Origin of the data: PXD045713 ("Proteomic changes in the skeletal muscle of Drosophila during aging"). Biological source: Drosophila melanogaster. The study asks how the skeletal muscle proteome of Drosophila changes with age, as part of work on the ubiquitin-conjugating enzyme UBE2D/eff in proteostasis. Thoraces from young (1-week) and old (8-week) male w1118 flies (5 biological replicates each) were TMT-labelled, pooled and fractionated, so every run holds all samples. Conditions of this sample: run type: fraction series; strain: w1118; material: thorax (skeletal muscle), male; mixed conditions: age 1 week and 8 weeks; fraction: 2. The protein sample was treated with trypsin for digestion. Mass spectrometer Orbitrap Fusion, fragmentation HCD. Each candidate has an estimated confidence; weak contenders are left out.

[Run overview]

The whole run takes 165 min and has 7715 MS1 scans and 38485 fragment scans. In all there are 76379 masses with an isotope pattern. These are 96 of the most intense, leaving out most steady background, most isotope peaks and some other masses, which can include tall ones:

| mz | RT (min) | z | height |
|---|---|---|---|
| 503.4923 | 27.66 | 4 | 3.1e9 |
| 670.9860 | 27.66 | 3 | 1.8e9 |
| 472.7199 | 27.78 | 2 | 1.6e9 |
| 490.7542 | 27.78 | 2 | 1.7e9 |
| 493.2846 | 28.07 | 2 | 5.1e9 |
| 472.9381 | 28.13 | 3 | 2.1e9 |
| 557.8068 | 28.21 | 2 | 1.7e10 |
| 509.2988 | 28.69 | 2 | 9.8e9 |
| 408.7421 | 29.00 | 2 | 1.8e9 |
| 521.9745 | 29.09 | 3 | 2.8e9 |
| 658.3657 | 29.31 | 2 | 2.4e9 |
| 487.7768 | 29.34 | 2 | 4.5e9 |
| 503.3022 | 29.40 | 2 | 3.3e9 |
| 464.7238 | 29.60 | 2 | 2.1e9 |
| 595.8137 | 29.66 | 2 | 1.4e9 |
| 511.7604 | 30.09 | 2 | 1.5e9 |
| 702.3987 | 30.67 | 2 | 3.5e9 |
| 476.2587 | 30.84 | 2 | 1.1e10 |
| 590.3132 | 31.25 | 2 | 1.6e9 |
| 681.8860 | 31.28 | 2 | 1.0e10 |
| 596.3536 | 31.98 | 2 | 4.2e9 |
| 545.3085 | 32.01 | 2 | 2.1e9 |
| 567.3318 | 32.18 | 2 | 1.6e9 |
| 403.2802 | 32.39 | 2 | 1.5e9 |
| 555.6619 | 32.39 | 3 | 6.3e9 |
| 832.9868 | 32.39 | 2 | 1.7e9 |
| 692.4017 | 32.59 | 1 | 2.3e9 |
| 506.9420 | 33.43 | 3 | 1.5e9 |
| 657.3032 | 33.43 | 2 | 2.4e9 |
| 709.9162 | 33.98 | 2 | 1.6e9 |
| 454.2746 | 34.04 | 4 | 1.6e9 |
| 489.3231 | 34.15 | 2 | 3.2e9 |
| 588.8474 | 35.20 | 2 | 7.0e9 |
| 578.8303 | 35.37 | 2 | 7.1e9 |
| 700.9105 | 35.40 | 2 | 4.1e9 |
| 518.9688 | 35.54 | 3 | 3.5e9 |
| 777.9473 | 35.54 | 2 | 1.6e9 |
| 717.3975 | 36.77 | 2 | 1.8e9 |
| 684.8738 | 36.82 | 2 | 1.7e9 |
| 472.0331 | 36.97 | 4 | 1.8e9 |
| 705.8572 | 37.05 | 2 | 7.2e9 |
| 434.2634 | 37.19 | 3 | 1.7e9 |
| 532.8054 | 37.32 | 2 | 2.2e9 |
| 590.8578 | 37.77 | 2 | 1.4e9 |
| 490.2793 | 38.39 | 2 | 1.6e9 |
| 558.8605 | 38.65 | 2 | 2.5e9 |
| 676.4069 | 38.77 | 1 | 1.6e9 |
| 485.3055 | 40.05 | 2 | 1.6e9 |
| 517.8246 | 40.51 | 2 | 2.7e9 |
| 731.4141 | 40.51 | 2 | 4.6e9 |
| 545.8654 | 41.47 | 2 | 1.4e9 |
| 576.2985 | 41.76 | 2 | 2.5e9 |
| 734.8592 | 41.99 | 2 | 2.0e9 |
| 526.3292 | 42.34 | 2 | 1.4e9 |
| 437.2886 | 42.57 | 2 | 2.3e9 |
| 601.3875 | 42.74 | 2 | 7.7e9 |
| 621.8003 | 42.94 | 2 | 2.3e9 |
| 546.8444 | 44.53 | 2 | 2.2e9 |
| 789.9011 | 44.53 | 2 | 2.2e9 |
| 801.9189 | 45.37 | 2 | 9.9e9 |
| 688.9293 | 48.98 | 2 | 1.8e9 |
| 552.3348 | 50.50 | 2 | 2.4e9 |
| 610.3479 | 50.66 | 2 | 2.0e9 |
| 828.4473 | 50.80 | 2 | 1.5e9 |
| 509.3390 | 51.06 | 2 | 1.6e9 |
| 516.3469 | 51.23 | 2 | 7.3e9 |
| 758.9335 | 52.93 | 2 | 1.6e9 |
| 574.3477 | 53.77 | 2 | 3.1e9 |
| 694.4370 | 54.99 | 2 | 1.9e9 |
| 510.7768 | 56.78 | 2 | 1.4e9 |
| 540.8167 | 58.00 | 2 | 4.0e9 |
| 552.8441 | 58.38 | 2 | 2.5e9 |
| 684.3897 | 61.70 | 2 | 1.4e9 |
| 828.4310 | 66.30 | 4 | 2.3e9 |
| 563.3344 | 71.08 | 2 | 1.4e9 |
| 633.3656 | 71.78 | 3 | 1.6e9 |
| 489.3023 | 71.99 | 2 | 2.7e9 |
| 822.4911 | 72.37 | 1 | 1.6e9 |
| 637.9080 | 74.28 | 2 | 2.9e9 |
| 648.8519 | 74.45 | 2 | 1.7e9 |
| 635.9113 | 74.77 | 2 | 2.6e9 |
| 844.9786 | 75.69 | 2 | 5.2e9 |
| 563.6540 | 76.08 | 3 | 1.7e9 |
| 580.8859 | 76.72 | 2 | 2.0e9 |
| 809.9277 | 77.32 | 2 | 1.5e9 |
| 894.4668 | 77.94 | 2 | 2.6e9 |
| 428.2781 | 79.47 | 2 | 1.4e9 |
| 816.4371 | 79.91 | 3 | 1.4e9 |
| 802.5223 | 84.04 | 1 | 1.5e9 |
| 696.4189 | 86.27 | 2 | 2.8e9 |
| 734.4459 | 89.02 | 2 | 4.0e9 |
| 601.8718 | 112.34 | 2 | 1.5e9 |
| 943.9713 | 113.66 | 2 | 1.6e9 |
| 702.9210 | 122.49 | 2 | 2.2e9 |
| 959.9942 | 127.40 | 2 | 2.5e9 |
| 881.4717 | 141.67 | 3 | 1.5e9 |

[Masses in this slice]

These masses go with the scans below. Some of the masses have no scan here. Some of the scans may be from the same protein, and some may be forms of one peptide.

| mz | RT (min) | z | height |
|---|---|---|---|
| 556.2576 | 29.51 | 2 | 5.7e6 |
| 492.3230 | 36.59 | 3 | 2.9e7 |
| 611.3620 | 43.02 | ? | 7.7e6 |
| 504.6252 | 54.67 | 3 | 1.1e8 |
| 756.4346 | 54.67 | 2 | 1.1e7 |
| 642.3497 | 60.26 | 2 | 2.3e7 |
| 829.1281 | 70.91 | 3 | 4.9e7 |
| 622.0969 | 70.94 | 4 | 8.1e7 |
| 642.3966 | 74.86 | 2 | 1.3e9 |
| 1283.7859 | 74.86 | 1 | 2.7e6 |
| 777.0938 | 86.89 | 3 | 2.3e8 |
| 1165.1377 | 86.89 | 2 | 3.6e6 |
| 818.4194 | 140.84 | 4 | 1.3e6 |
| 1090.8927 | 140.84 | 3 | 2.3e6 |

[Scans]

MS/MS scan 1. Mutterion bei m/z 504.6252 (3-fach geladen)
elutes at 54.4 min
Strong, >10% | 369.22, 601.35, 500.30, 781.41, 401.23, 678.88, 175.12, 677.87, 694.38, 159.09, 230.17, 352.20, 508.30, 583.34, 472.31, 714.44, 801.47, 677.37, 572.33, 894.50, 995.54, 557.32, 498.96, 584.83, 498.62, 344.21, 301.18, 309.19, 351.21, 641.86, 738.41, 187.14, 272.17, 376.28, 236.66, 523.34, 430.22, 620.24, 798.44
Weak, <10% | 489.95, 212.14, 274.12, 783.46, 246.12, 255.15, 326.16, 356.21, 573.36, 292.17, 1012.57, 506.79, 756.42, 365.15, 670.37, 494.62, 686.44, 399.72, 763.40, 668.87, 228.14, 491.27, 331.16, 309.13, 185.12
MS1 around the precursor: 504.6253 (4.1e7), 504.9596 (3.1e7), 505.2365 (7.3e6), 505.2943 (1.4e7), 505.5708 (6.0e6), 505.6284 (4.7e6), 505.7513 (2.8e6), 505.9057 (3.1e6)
Labelled peaks: 175.12 y1 | 272.17 y2 | 369.22 y3 | 185.12 y3 2+ | 356.21 y5 2+ | 798.44 y6 | 399.72 y6 2+ | 1012.57 y8 | 506.79 y8 2+ | 584.83 y10 2+ | 344.21 b1 | 401.23 b2 | 500.30 b3 | 601.35 b4 | 714.44 b5 | 801.47 b6 | 572.33 b8 2+ | 255.15 y2-NH3 | 351.21 y3-H2O | 352.20 y3-NH3 | 508.30 y4-NH3 | 694.38 y5-NH3 | 781.41 y6-NH3 | 894.50 y7-NH3 | 995.54 y8-NH3 | 583.34 b4-H2O | 783.46 b6-H2O | 472.31 a3 | 573.36 a4 | 686.44 a5 | 498.62 parent-H2O 3+ | 246.12 int SW-CO | 274.12 int SW | 430.22 int SWR | 159.09 immonium W | 230.17 cleaved tag | 498.96 parent-H2O 3+ M+1
Putative peptide: (tmt)-NGVTLSWRPPR
Confidence: 0.99

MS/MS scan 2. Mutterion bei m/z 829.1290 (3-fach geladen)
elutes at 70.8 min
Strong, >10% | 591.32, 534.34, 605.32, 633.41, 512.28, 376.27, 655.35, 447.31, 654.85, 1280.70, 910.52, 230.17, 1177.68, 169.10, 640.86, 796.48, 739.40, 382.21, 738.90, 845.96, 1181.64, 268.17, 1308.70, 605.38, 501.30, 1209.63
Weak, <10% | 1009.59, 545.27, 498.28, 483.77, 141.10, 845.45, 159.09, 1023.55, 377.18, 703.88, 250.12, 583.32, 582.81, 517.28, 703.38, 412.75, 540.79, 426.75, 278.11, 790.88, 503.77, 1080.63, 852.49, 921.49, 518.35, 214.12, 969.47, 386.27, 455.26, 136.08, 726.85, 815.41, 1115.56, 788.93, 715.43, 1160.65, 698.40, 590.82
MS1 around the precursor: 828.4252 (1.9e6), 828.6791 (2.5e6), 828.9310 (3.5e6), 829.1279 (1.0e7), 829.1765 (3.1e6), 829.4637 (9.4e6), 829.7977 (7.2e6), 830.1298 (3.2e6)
Labelled peaks: 376.27 y1 | 447.31 y2 | 534.34 y3 | 633.41 y4 | 796.48 y5 | 910.52 y6 | 1009.59 y7 | 1080.63 y8 | 1177.68 y9 | 788.93 y13 2+ | 386.27 b1 | 501.30 b2 | 715.43 b4 | 852.49 b5 | 426.75 b5 2+ | 455.26 b6 2+ | 483.77 b7 2+ | 1023.55 b8 | 512.28 b8 2+ | 1209.63 b9 | 605.32 b9 2+ | 1308.70 b10 | 654.85 b10 2+ | 703.38 b11 2+ | 738.90 b12 2+ | 845.45 b14 2+ | 1160.65 y9-NH3 | 698.40 b4-NH3 | 503.77 b8-NH3 2+ | 1181.64 a9 | 1280.70 a10 | 141.10 int PA-CO | 169.10 int PA | 214.12 int VN | 250.12 int NY-CO | 268.17 int VPA | 278.11 int NY | 377.18 int VNY | 382.21 int PAVN | 545.27 int PAVNY | 136.08 immonium Y | 159.09 immonium W | 230.17 cleaved tag | 655.35 b10 2+ M+1 | 703.88 b11 2+ M+1 | 739.40 b12 2+ M+1 | 845.96 b14 2+ M+1
Putative peptide: (tmt)-RDLTHGGGWVPAVNYVSAK(tmt)
Confidence: 0.99

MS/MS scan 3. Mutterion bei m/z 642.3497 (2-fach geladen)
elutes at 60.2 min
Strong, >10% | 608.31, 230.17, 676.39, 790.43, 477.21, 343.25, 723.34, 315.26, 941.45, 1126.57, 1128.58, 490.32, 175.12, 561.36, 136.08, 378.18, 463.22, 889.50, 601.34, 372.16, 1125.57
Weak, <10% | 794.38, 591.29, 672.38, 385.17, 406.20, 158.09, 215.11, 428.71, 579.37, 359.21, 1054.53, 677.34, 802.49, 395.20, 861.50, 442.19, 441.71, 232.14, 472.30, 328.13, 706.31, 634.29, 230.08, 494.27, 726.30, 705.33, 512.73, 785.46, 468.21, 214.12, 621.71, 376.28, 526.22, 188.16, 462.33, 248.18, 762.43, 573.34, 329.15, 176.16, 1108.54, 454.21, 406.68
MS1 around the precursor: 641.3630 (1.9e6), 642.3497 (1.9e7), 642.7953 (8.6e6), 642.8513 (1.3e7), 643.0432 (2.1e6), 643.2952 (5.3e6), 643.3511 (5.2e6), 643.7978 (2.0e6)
Labelled peaks: 175.12 y1 | 232.14 y2 | 395.20 y3 | 494.27 y4 | 608.31 y5 | 723.34 y6 | 794.38 y7 | 941.45 y8 | 343.25 b1 | 490.32 b2 | 561.36 b3 | 676.39 b4 | 790.43 b5 | 889.50 b6 | 158.09 y1-NH3 | 215.11 y2-NH3 | 378.18 y3-NH3 | 591.29 y5-NH3 | 705.33 y6-H2O | 706.31 y6-NH3 | 315.26 a1 | 462.33 a2 | 762.43 a5 | 861.50 a6 | 214.12 int NV | 230.08 int DN | 329.15 int DNV | 136.08 immonium Y | 230.17 cleaved tag
Putative peptide: (tmt)-IFADNVYGR
Confidence: 0.99

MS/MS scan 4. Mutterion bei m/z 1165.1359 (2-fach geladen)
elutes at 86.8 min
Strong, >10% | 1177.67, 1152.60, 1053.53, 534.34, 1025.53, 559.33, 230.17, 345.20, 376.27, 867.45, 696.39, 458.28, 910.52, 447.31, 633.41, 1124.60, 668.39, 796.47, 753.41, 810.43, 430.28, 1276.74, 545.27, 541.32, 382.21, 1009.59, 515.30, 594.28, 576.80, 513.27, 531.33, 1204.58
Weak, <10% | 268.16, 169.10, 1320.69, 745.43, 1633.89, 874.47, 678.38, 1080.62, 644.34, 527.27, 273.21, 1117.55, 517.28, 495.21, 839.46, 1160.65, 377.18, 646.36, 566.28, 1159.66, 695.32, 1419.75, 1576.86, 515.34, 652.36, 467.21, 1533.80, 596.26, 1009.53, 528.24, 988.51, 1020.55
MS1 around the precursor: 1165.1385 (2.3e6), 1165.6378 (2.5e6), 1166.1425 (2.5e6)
Against scan 2, this peptide measures about 156.11 Da lighter. Shared peaks include that scan's y2, y3, y4, y5, y6, y7, y8 and y9. Shifted by that mass: that scan's b2 to 345.20 (b1 here), b4 to 559.33 (b3 here), b5 to 696.39 (b4 here), b8 to 867.45 (b7 here), b9 to 1053.53 (b8 here).
Labelled peaks: 376.27 y1 | 447.31 y2 | 534.34 y3 | 633.41 y4 | 796.47 y5 | 910.52 y6 | 1009.59 y7 | 1080.62 y8 | 1177.67 y9 | 1276.74 y10 | 1576.86 y13 | 1633.89 y14 | 345.20 b1 | 458.28 b2 | 559.33 b3 | 696.39 b4 | 753.41 b5 | 810.43 b6 | 867.45 b7 | 1053.53 b8 | 1152.60 b9 | 576.80 b9 2+ | 1320.69 b11 | 1419.75 b12 | 1533.80 b13 | 1159.66 y9-H2O | 1160.65 y9-NH3 | 541.32 b3-H2O | 678.38 b4-H2O | 430.28 a2 | 531.33 a3 | 668.39 a4 | 839.46 a7 | 1025.53 a8 | 1124.60 a9 | 169.10 int PA | 268.16 int VPA | 377.18 int VNY | 382.21 int PAVN | 545.27 int PAVNY | 644.34 int PAVNYV | 230.17 cleaved tag
Putative peptide: (tmt)-DLTHGGGWVPAVNYVSAK(tmt)
Confidence: 0.99

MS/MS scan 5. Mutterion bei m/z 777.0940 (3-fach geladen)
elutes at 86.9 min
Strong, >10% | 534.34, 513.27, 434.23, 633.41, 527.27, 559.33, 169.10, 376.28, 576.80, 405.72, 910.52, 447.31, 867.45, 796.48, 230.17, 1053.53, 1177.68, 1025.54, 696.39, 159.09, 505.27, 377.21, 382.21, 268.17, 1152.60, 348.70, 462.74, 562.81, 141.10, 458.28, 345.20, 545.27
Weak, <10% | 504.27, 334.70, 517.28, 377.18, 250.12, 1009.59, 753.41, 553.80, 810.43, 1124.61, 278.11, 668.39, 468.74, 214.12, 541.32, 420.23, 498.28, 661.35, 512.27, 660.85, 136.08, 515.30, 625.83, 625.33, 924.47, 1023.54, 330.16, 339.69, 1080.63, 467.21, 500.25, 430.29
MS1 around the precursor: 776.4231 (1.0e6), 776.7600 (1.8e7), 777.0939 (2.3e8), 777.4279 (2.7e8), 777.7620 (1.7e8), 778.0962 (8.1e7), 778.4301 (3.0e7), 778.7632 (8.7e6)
Same neutral mass as scan 4, at another charge and at about the same time. The peaks in common include scan 4's y2, y3, y4, y5, y6, y7, y8 and y9.
Labelled peaks: 376.28 y1 | 447.31 y2 | 534.34 y3 | 633.41 y4 | 796.48 y5 | 910.52 y6 | 1009.59 y7 | 1080.63 y8 | 1177.68 y9 | 345.20 b1 | 458.28 b2 | 559.33 b3 | 696.39 b4 | 348.70 b4 2+ | 753.41 b5 | 377.21 b5 2+ | 810.43 b6 | 405.72 b6 2+ | 867.45 b7 | 434.23 b7 2+ | 1053.53 b8 | 527.27 b8 2+ | 1152.60 b9 | 576.80 b9 2+ | 625.33 b10 2+ | 660.85 b11 2+ | 541.32 b3-H2O | 339.69 b4-H2O 2+ | 430.29 a2 | 668.39 a4 | 1025.54 a8 | 1124.61 a9 | 141.10 int PA-CO | 169.10 int PA | 214.12 int VN | 250.12 int NY-CO | 268.17 int VPA | 278.11 int NY | 377.18 int VNY | 382.21 int PAVN | 545.27 int PAVNY | 136.08 immonium Y | 159.09 immonium W | 230.17 cleaved tag | 625.83 b10 2+ M+1 | 661.35 b11 2+ M+1
Putative peptide: (tmt)-DLTHGGGWVPAVNYVSAK(tmt)
Confidence: 0.99

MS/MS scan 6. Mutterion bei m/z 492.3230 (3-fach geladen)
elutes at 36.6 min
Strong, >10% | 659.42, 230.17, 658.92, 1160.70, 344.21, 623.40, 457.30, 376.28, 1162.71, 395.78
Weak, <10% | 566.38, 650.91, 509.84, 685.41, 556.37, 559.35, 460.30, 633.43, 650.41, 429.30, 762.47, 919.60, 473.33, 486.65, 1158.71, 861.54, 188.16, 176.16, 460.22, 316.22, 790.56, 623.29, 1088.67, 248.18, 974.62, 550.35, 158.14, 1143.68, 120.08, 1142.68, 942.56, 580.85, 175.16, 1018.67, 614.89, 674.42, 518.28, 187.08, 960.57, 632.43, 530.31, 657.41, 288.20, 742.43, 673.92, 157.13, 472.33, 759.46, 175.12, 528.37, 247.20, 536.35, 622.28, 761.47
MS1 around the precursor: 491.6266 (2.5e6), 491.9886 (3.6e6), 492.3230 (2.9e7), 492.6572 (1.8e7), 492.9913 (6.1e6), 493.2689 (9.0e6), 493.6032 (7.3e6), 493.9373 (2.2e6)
Labelled peaks: 376.28 y1 | 790.56 y3 | 395.78 y3 2+ | 919.60 y4 | 460.30 y4 2+ | 1018.67 y5 | 509.84 y5 2+ | 566.38 y6 2+ | 344.21 b1 | 457.30 b2 | 556.37 b3 | 685.41 b4 | 742.43 b5 | 550.35 b6 2+ | 316.22 a1 | 429.30 a2 | 528.37 a3 | 657.41 a4 | 486.65 parent-NH3 3+ | 230.17 cleaved tag
Putative peptide: (tmt)-NLVEGK(tmt)K(tmt)
Confidence: 0.99

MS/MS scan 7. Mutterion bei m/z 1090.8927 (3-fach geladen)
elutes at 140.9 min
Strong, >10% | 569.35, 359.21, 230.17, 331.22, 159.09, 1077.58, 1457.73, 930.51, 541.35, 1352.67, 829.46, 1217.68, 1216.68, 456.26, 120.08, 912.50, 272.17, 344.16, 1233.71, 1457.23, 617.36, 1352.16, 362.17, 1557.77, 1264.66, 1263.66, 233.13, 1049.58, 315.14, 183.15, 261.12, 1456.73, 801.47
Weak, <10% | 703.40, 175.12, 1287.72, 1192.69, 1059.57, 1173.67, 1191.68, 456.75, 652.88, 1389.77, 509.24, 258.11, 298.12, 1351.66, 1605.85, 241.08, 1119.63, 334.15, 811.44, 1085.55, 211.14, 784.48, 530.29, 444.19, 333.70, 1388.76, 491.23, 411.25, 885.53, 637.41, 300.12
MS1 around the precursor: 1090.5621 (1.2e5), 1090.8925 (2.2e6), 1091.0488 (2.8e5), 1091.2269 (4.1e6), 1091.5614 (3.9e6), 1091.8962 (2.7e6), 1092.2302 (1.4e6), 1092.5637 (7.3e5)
Labelled peaks: 175.12 y1 | 272.17 y2 | 541.35 y4 | 1233.71 y10 | 617.36 y10 2+ | 652.88 y11 2+ | 703.40 y12 2+ | 811.44 y14 2+ | 1351.66 y22 2+ | 1456.73 y24 2+ | 359.21 b1 | 456.26 b2 | 569.35 b3 | 829.46 b5 | 930.51 b6 | 1077.58 b7 | 1263.66 b8 | 411.25 y3-NH3 | 637.41 y5-NH3 | 784.48 y6-NH3 | 885.53 y7-NH3 | 1119.63 y9-NH3 | 1216.68 y10-NH3 | 1287.72 y11-NH3 | 1388.76 y12-NH3 | 912.50 b6-H2O | 1059.57 b7-H2O | 331.22 a1 | 801.47 a5 | 1049.58 a7 | 183.15 int PL-CO | 211.14 int PL | 233.13 int PY-CO | 258.11 int QE | 261.12 int PY | 315.14 int WQ | 334.15 int FW | 344.16 int PYT-H2O | 362.17 int PYT | 444.19 int WQE | 509.24 int PYTF | 120.08 immonium F | 159.09 immonium W | 230.17 cleaved tag | 1217.68 y10-NH3 M+1 | 1264.66 b8 M+1 | 1352.16 y22 2+ M+1 | 1352.67 y22 2+ M+2 | 1389.77 y12-NH3 M+1 | 1457.23 y24 2+ M+1 | 1457.73 y24 2+ M+2
Putative peptide: (tmt)-EPLPYTFWQEESETAPSFTFLLRPR
Confidence: 0.99

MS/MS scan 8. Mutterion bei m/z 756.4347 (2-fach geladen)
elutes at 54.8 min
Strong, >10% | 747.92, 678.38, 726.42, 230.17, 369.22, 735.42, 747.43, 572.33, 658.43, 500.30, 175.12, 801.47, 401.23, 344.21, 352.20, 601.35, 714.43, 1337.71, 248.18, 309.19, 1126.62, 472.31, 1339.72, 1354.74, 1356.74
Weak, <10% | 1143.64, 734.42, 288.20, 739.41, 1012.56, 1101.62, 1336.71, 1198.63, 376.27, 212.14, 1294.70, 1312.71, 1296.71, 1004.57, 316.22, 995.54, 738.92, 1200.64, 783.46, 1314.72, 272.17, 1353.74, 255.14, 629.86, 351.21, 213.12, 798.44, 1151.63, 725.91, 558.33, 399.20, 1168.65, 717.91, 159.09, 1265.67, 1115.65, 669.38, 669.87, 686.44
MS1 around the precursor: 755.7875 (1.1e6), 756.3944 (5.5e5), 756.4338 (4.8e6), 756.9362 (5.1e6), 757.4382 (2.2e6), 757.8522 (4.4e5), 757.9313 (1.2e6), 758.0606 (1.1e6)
The same neutral mass as scan 1, in a different charge state and at about the same time. Shared peaks include scan 1's b5, b6, b8 2+, y1, y2, y3, y6 and y8.
Labelled peaks: 175.12 y1 | 272.17 y2 | 369.22 y3 | 798.44 y6 | 1012.56 y8 | 1168.65 y10 | 344.21 b1 | 401.23 b2 | 500.30 b3 | 601.35 b4 | 714.43 b5 | 801.47 b6 | 1143.64 b8 | 572.33 b8 2+ | 669.38 b10 2+ | 255.14 y2-NH3 | 351.21 y3-H2O | 352.20 y3-NH3 | 995.54 y8-NH3 | 1151.63 y10-NH3 | 783.46 b6-H2O | 1126.62 b8-NH3 | 316.22 a1 | 472.31 a3 | 686.44 a5 | 1115.65 a8 | 747.43 parent-H2O 2+ | 747.92 parent-NH3 2+ | 159.09 immonium W | 230.17 cleaved tag
Putative peptide: (tmt)-NGVTLSWRPPR
Confidence: 0.99

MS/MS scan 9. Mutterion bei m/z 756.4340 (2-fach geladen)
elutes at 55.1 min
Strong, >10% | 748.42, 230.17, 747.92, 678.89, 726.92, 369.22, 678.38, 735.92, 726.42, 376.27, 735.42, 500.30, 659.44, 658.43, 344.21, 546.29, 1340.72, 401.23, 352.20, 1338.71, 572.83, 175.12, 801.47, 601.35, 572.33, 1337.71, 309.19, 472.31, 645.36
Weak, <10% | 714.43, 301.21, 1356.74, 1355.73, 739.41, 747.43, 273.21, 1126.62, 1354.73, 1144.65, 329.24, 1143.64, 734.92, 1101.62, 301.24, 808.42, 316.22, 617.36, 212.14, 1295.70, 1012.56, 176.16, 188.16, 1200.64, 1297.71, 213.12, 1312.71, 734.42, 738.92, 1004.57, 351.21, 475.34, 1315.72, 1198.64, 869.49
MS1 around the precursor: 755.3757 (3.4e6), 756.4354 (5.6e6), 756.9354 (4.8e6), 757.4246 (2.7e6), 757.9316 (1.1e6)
Same neutral mass as scan 1, in a different charge state. The peaks in common include that scan's b3, b4, b5, b6, b8 2+, y1, y3 and y8.
Labelled peaks: 175.12 y1 | 369.22 y3 | 1012.56 y8 | 344.21 b1 | 401.23 b2 | 500.30 b3 | 601.35 b4 | 714.43 b5 | 801.47 b6 | 1143.64 b8 | 572.33 b8 2+ | 351.21 y3-H2O | 352.20 y3-NH3 | 1126.62 b8-NH3 | 316.22 a1 | 472.31 a3 | 747.43 parent-H2O 2+ | 747.92 parent-NH3 2+ | 230.17 cleaved tag | 572.83 b8 2+ M+1 | 748.42 parent-NH3 2+ M+1 | 1144.65 b8 M+1
Putative peptide: (tmt)-NGVTLSWRPPR
Confidence: 0.99

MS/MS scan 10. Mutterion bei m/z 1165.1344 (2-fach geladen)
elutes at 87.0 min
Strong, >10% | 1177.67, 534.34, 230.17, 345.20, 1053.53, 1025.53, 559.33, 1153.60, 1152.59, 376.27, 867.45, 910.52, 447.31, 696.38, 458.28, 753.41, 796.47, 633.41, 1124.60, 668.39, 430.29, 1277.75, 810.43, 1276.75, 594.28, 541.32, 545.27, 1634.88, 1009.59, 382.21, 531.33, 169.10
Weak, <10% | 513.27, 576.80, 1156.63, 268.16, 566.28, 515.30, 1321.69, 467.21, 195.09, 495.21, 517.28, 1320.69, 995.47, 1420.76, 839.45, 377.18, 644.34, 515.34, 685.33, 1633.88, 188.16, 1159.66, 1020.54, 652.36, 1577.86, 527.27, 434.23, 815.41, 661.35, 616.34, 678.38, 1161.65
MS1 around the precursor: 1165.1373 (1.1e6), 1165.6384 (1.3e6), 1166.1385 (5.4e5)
Same precursor as scan 4 and at about the same time. Recurring here: scan 4's y3, y4, y5, y6, y7, y9, y10 and y14.
Labelled peaks: 376.27 y1 | 447.31 y2 | 534.34 y3 | 633.41 y4 | 796.47 y5 | 910.52 y6 | 1009.59 y7 | 1177.67 y9 | 1276.75 y10 | 1633.88 y14 | 345.20 b1 | 458.28 b2 | 559.33 b3 | 696.38 b4 | 753.41 b5 | 810.43 b6 | 867.45 b7 | 1053.53 b8 | 1152.59 b9 | 576.80 b9 2+ | 1320.69 b11 | 1159.66 y9-H2O | 541.32 b3-H2O | 678.38 b4-H2O | 430.29 a2 | 531.33 a3 | 668.39 a4 | 839.45 a7 | 1025.53 a8 | 1124.60 a9 | 1156.63 parent-NH3 2+ | 169.10 int PA | 195.09 int HG | 268.16 int VPA | 377.18 int VNY | 382.21 int PAVN | 545.27 int PAVNY | 644.34 int PAVNYV | 230.17 cleaved tag | 1153.60 b9 M+1 | 1277.75 y10 M+1
Putative peptide: (tmt)-DLTHGGGWVPAVNYVSAK(tmt)
Confidence: 0.99

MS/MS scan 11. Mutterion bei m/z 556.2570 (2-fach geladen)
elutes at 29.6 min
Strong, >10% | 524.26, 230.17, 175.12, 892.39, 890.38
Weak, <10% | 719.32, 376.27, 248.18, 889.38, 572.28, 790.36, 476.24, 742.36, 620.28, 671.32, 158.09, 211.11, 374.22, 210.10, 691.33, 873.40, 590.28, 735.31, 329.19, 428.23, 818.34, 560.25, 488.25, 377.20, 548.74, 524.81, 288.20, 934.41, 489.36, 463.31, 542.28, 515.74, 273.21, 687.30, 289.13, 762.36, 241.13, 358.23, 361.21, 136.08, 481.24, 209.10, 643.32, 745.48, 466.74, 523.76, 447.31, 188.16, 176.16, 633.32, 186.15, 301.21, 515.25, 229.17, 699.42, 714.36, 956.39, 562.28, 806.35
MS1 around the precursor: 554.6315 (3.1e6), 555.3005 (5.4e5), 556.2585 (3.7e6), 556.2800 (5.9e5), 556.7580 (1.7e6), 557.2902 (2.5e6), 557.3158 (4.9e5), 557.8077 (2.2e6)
Labelled peaks: 175.12 y1 | 361.21 b1 | 476.24 b2 | 590.28 b3 | 719.32 b4 | 790.36 b5 | 158.09 y1-NH3 | 329.19 y3-CH4SO | 572.28 y5-CH4SO | 687.30 y6-CH4SO | 873.40 b6-CH4SO | 562.28 a3 | 691.33 a4 | 762.36 a5 | 524.26 parent-CH4SO 2+ | 230.17 cleaved tag
Putative peptide: (tmt)-MDNEAM(ox)R
Confidence: 0.65
Competing matches: (tmt)-M(ox)DNEAMR (prob. 0.35)
The peaks do not settle the modification site.

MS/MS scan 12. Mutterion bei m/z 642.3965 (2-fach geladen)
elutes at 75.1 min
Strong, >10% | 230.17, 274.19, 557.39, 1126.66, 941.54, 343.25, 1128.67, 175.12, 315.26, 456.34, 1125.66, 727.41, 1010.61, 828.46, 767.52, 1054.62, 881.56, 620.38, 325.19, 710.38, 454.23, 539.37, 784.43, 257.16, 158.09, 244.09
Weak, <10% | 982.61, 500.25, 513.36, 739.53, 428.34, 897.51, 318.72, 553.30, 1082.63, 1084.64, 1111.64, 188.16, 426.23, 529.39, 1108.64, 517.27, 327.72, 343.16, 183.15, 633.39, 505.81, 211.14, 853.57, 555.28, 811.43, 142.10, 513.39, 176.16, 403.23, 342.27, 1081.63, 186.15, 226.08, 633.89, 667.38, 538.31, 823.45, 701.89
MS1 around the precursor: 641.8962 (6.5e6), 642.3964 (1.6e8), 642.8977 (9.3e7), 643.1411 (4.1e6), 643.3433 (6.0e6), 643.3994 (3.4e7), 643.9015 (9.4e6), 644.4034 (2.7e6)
Labelled peaks: 175.12 y1 | 274.19 y2 | 403.23 y3 | 517.27 y4 | 727.41 y6 | 828.46 y7 | 941.54 y8 | 343.25 b1 | 456.34 b2 | 557.39 b3 | 767.52 b5 | 881.56 b6 | 1010.61 b7 | 158.09 y1-NH3 | 257.16 y2-NH3 | 500.25 y4-NH3 | 710.38 y6-NH3 | 811.43 y7-NH3 | 539.37 b3-H2O | 315.26 a1 | 428.34 a2 | 529.39 a3 | 739.53 a5 | 853.57 a6 | 982.61 a7 | 633.39 parent-H2O 2+ | 633.89 parent-NH3 2+ | 183.15 int PL-CO | 211.14 int PL | 226.08 int NE-H2O | 244.09 int NE | 325.19 int PLN | 343.16 int NEV | 426.23 int TPLN | 454.23 int PLNE | 553.30 int PLNEV | 230.17 cleaved tag
Putative peptide: (tmt)-IITPLNEVR
Confidence: 0.99

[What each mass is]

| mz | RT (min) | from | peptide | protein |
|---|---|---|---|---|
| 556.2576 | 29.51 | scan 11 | (tmt)-MDNEAM(ox)R (site uncertain) | Bent, isoform F (D1YSG0) |
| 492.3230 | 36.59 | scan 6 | (tmt)-NLVEGK(tmt)K(tmt) | Bent, isoform F (D1YSG0) |
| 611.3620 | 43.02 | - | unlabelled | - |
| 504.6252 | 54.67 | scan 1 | (tmt)-NGVTLSWRPPR | Bent, isoform F (D1YSG0) |
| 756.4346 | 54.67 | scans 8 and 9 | (tmt)-NGVTLSWRPPR | Bent, isoform F (D1YSG0) |
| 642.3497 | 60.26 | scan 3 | (tmt)-IFADNVYGR | Bent, isoform F (D1YSG0) |
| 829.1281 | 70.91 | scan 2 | (tmt)-RDLTHGGGWVPAVNYVSAK(tmt) | Bent, isoform F (D1YSG0) |
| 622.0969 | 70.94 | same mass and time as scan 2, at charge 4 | (tmt)-RDLTHGGGWVPAVNYVSAK(tmt) | Bent, isoform F (D1YSG0) |
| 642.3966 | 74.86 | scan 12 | (tmt)-IITPLNEVR | Bent, isoform F (D1YSG0) |
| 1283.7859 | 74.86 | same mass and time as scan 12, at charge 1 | (tmt)-IITPLNEVR | Bent, isoform F (D1YSG0) |
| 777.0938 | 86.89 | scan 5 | (tmt)-DLTHGGGWVPAVNYVSAK(tmt) | Bent, isoform F (D1YSG0) |
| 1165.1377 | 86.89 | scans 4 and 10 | (tmt)-DLTHGGGWVPAVNYVSAK(tmt) | Bent, isoform F (D1YSG0) |
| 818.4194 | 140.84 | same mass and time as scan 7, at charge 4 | (tmt)-EPLPYTFWQEESETAPSFTFLLRPR | Bent, isoform F (D1YSG0) |
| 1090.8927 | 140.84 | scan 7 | (tmt)-EPLPYTFWQEESETAPSFTFLLRPR | Bent, isoform F (D1YSG0) |

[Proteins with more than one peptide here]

- Scans 1, 2, 3, 4, 5, 6, 7, 8, 9, 10, 11 and 12: 8 peptides of Bent, isoform F (bt, D1YSG0). These scans cover residues 5410-5416, 5867-5875, 5998-6016, 6322-6328, 6473-6483, 7909-7917 and 8422-8446 of its 8933 residues.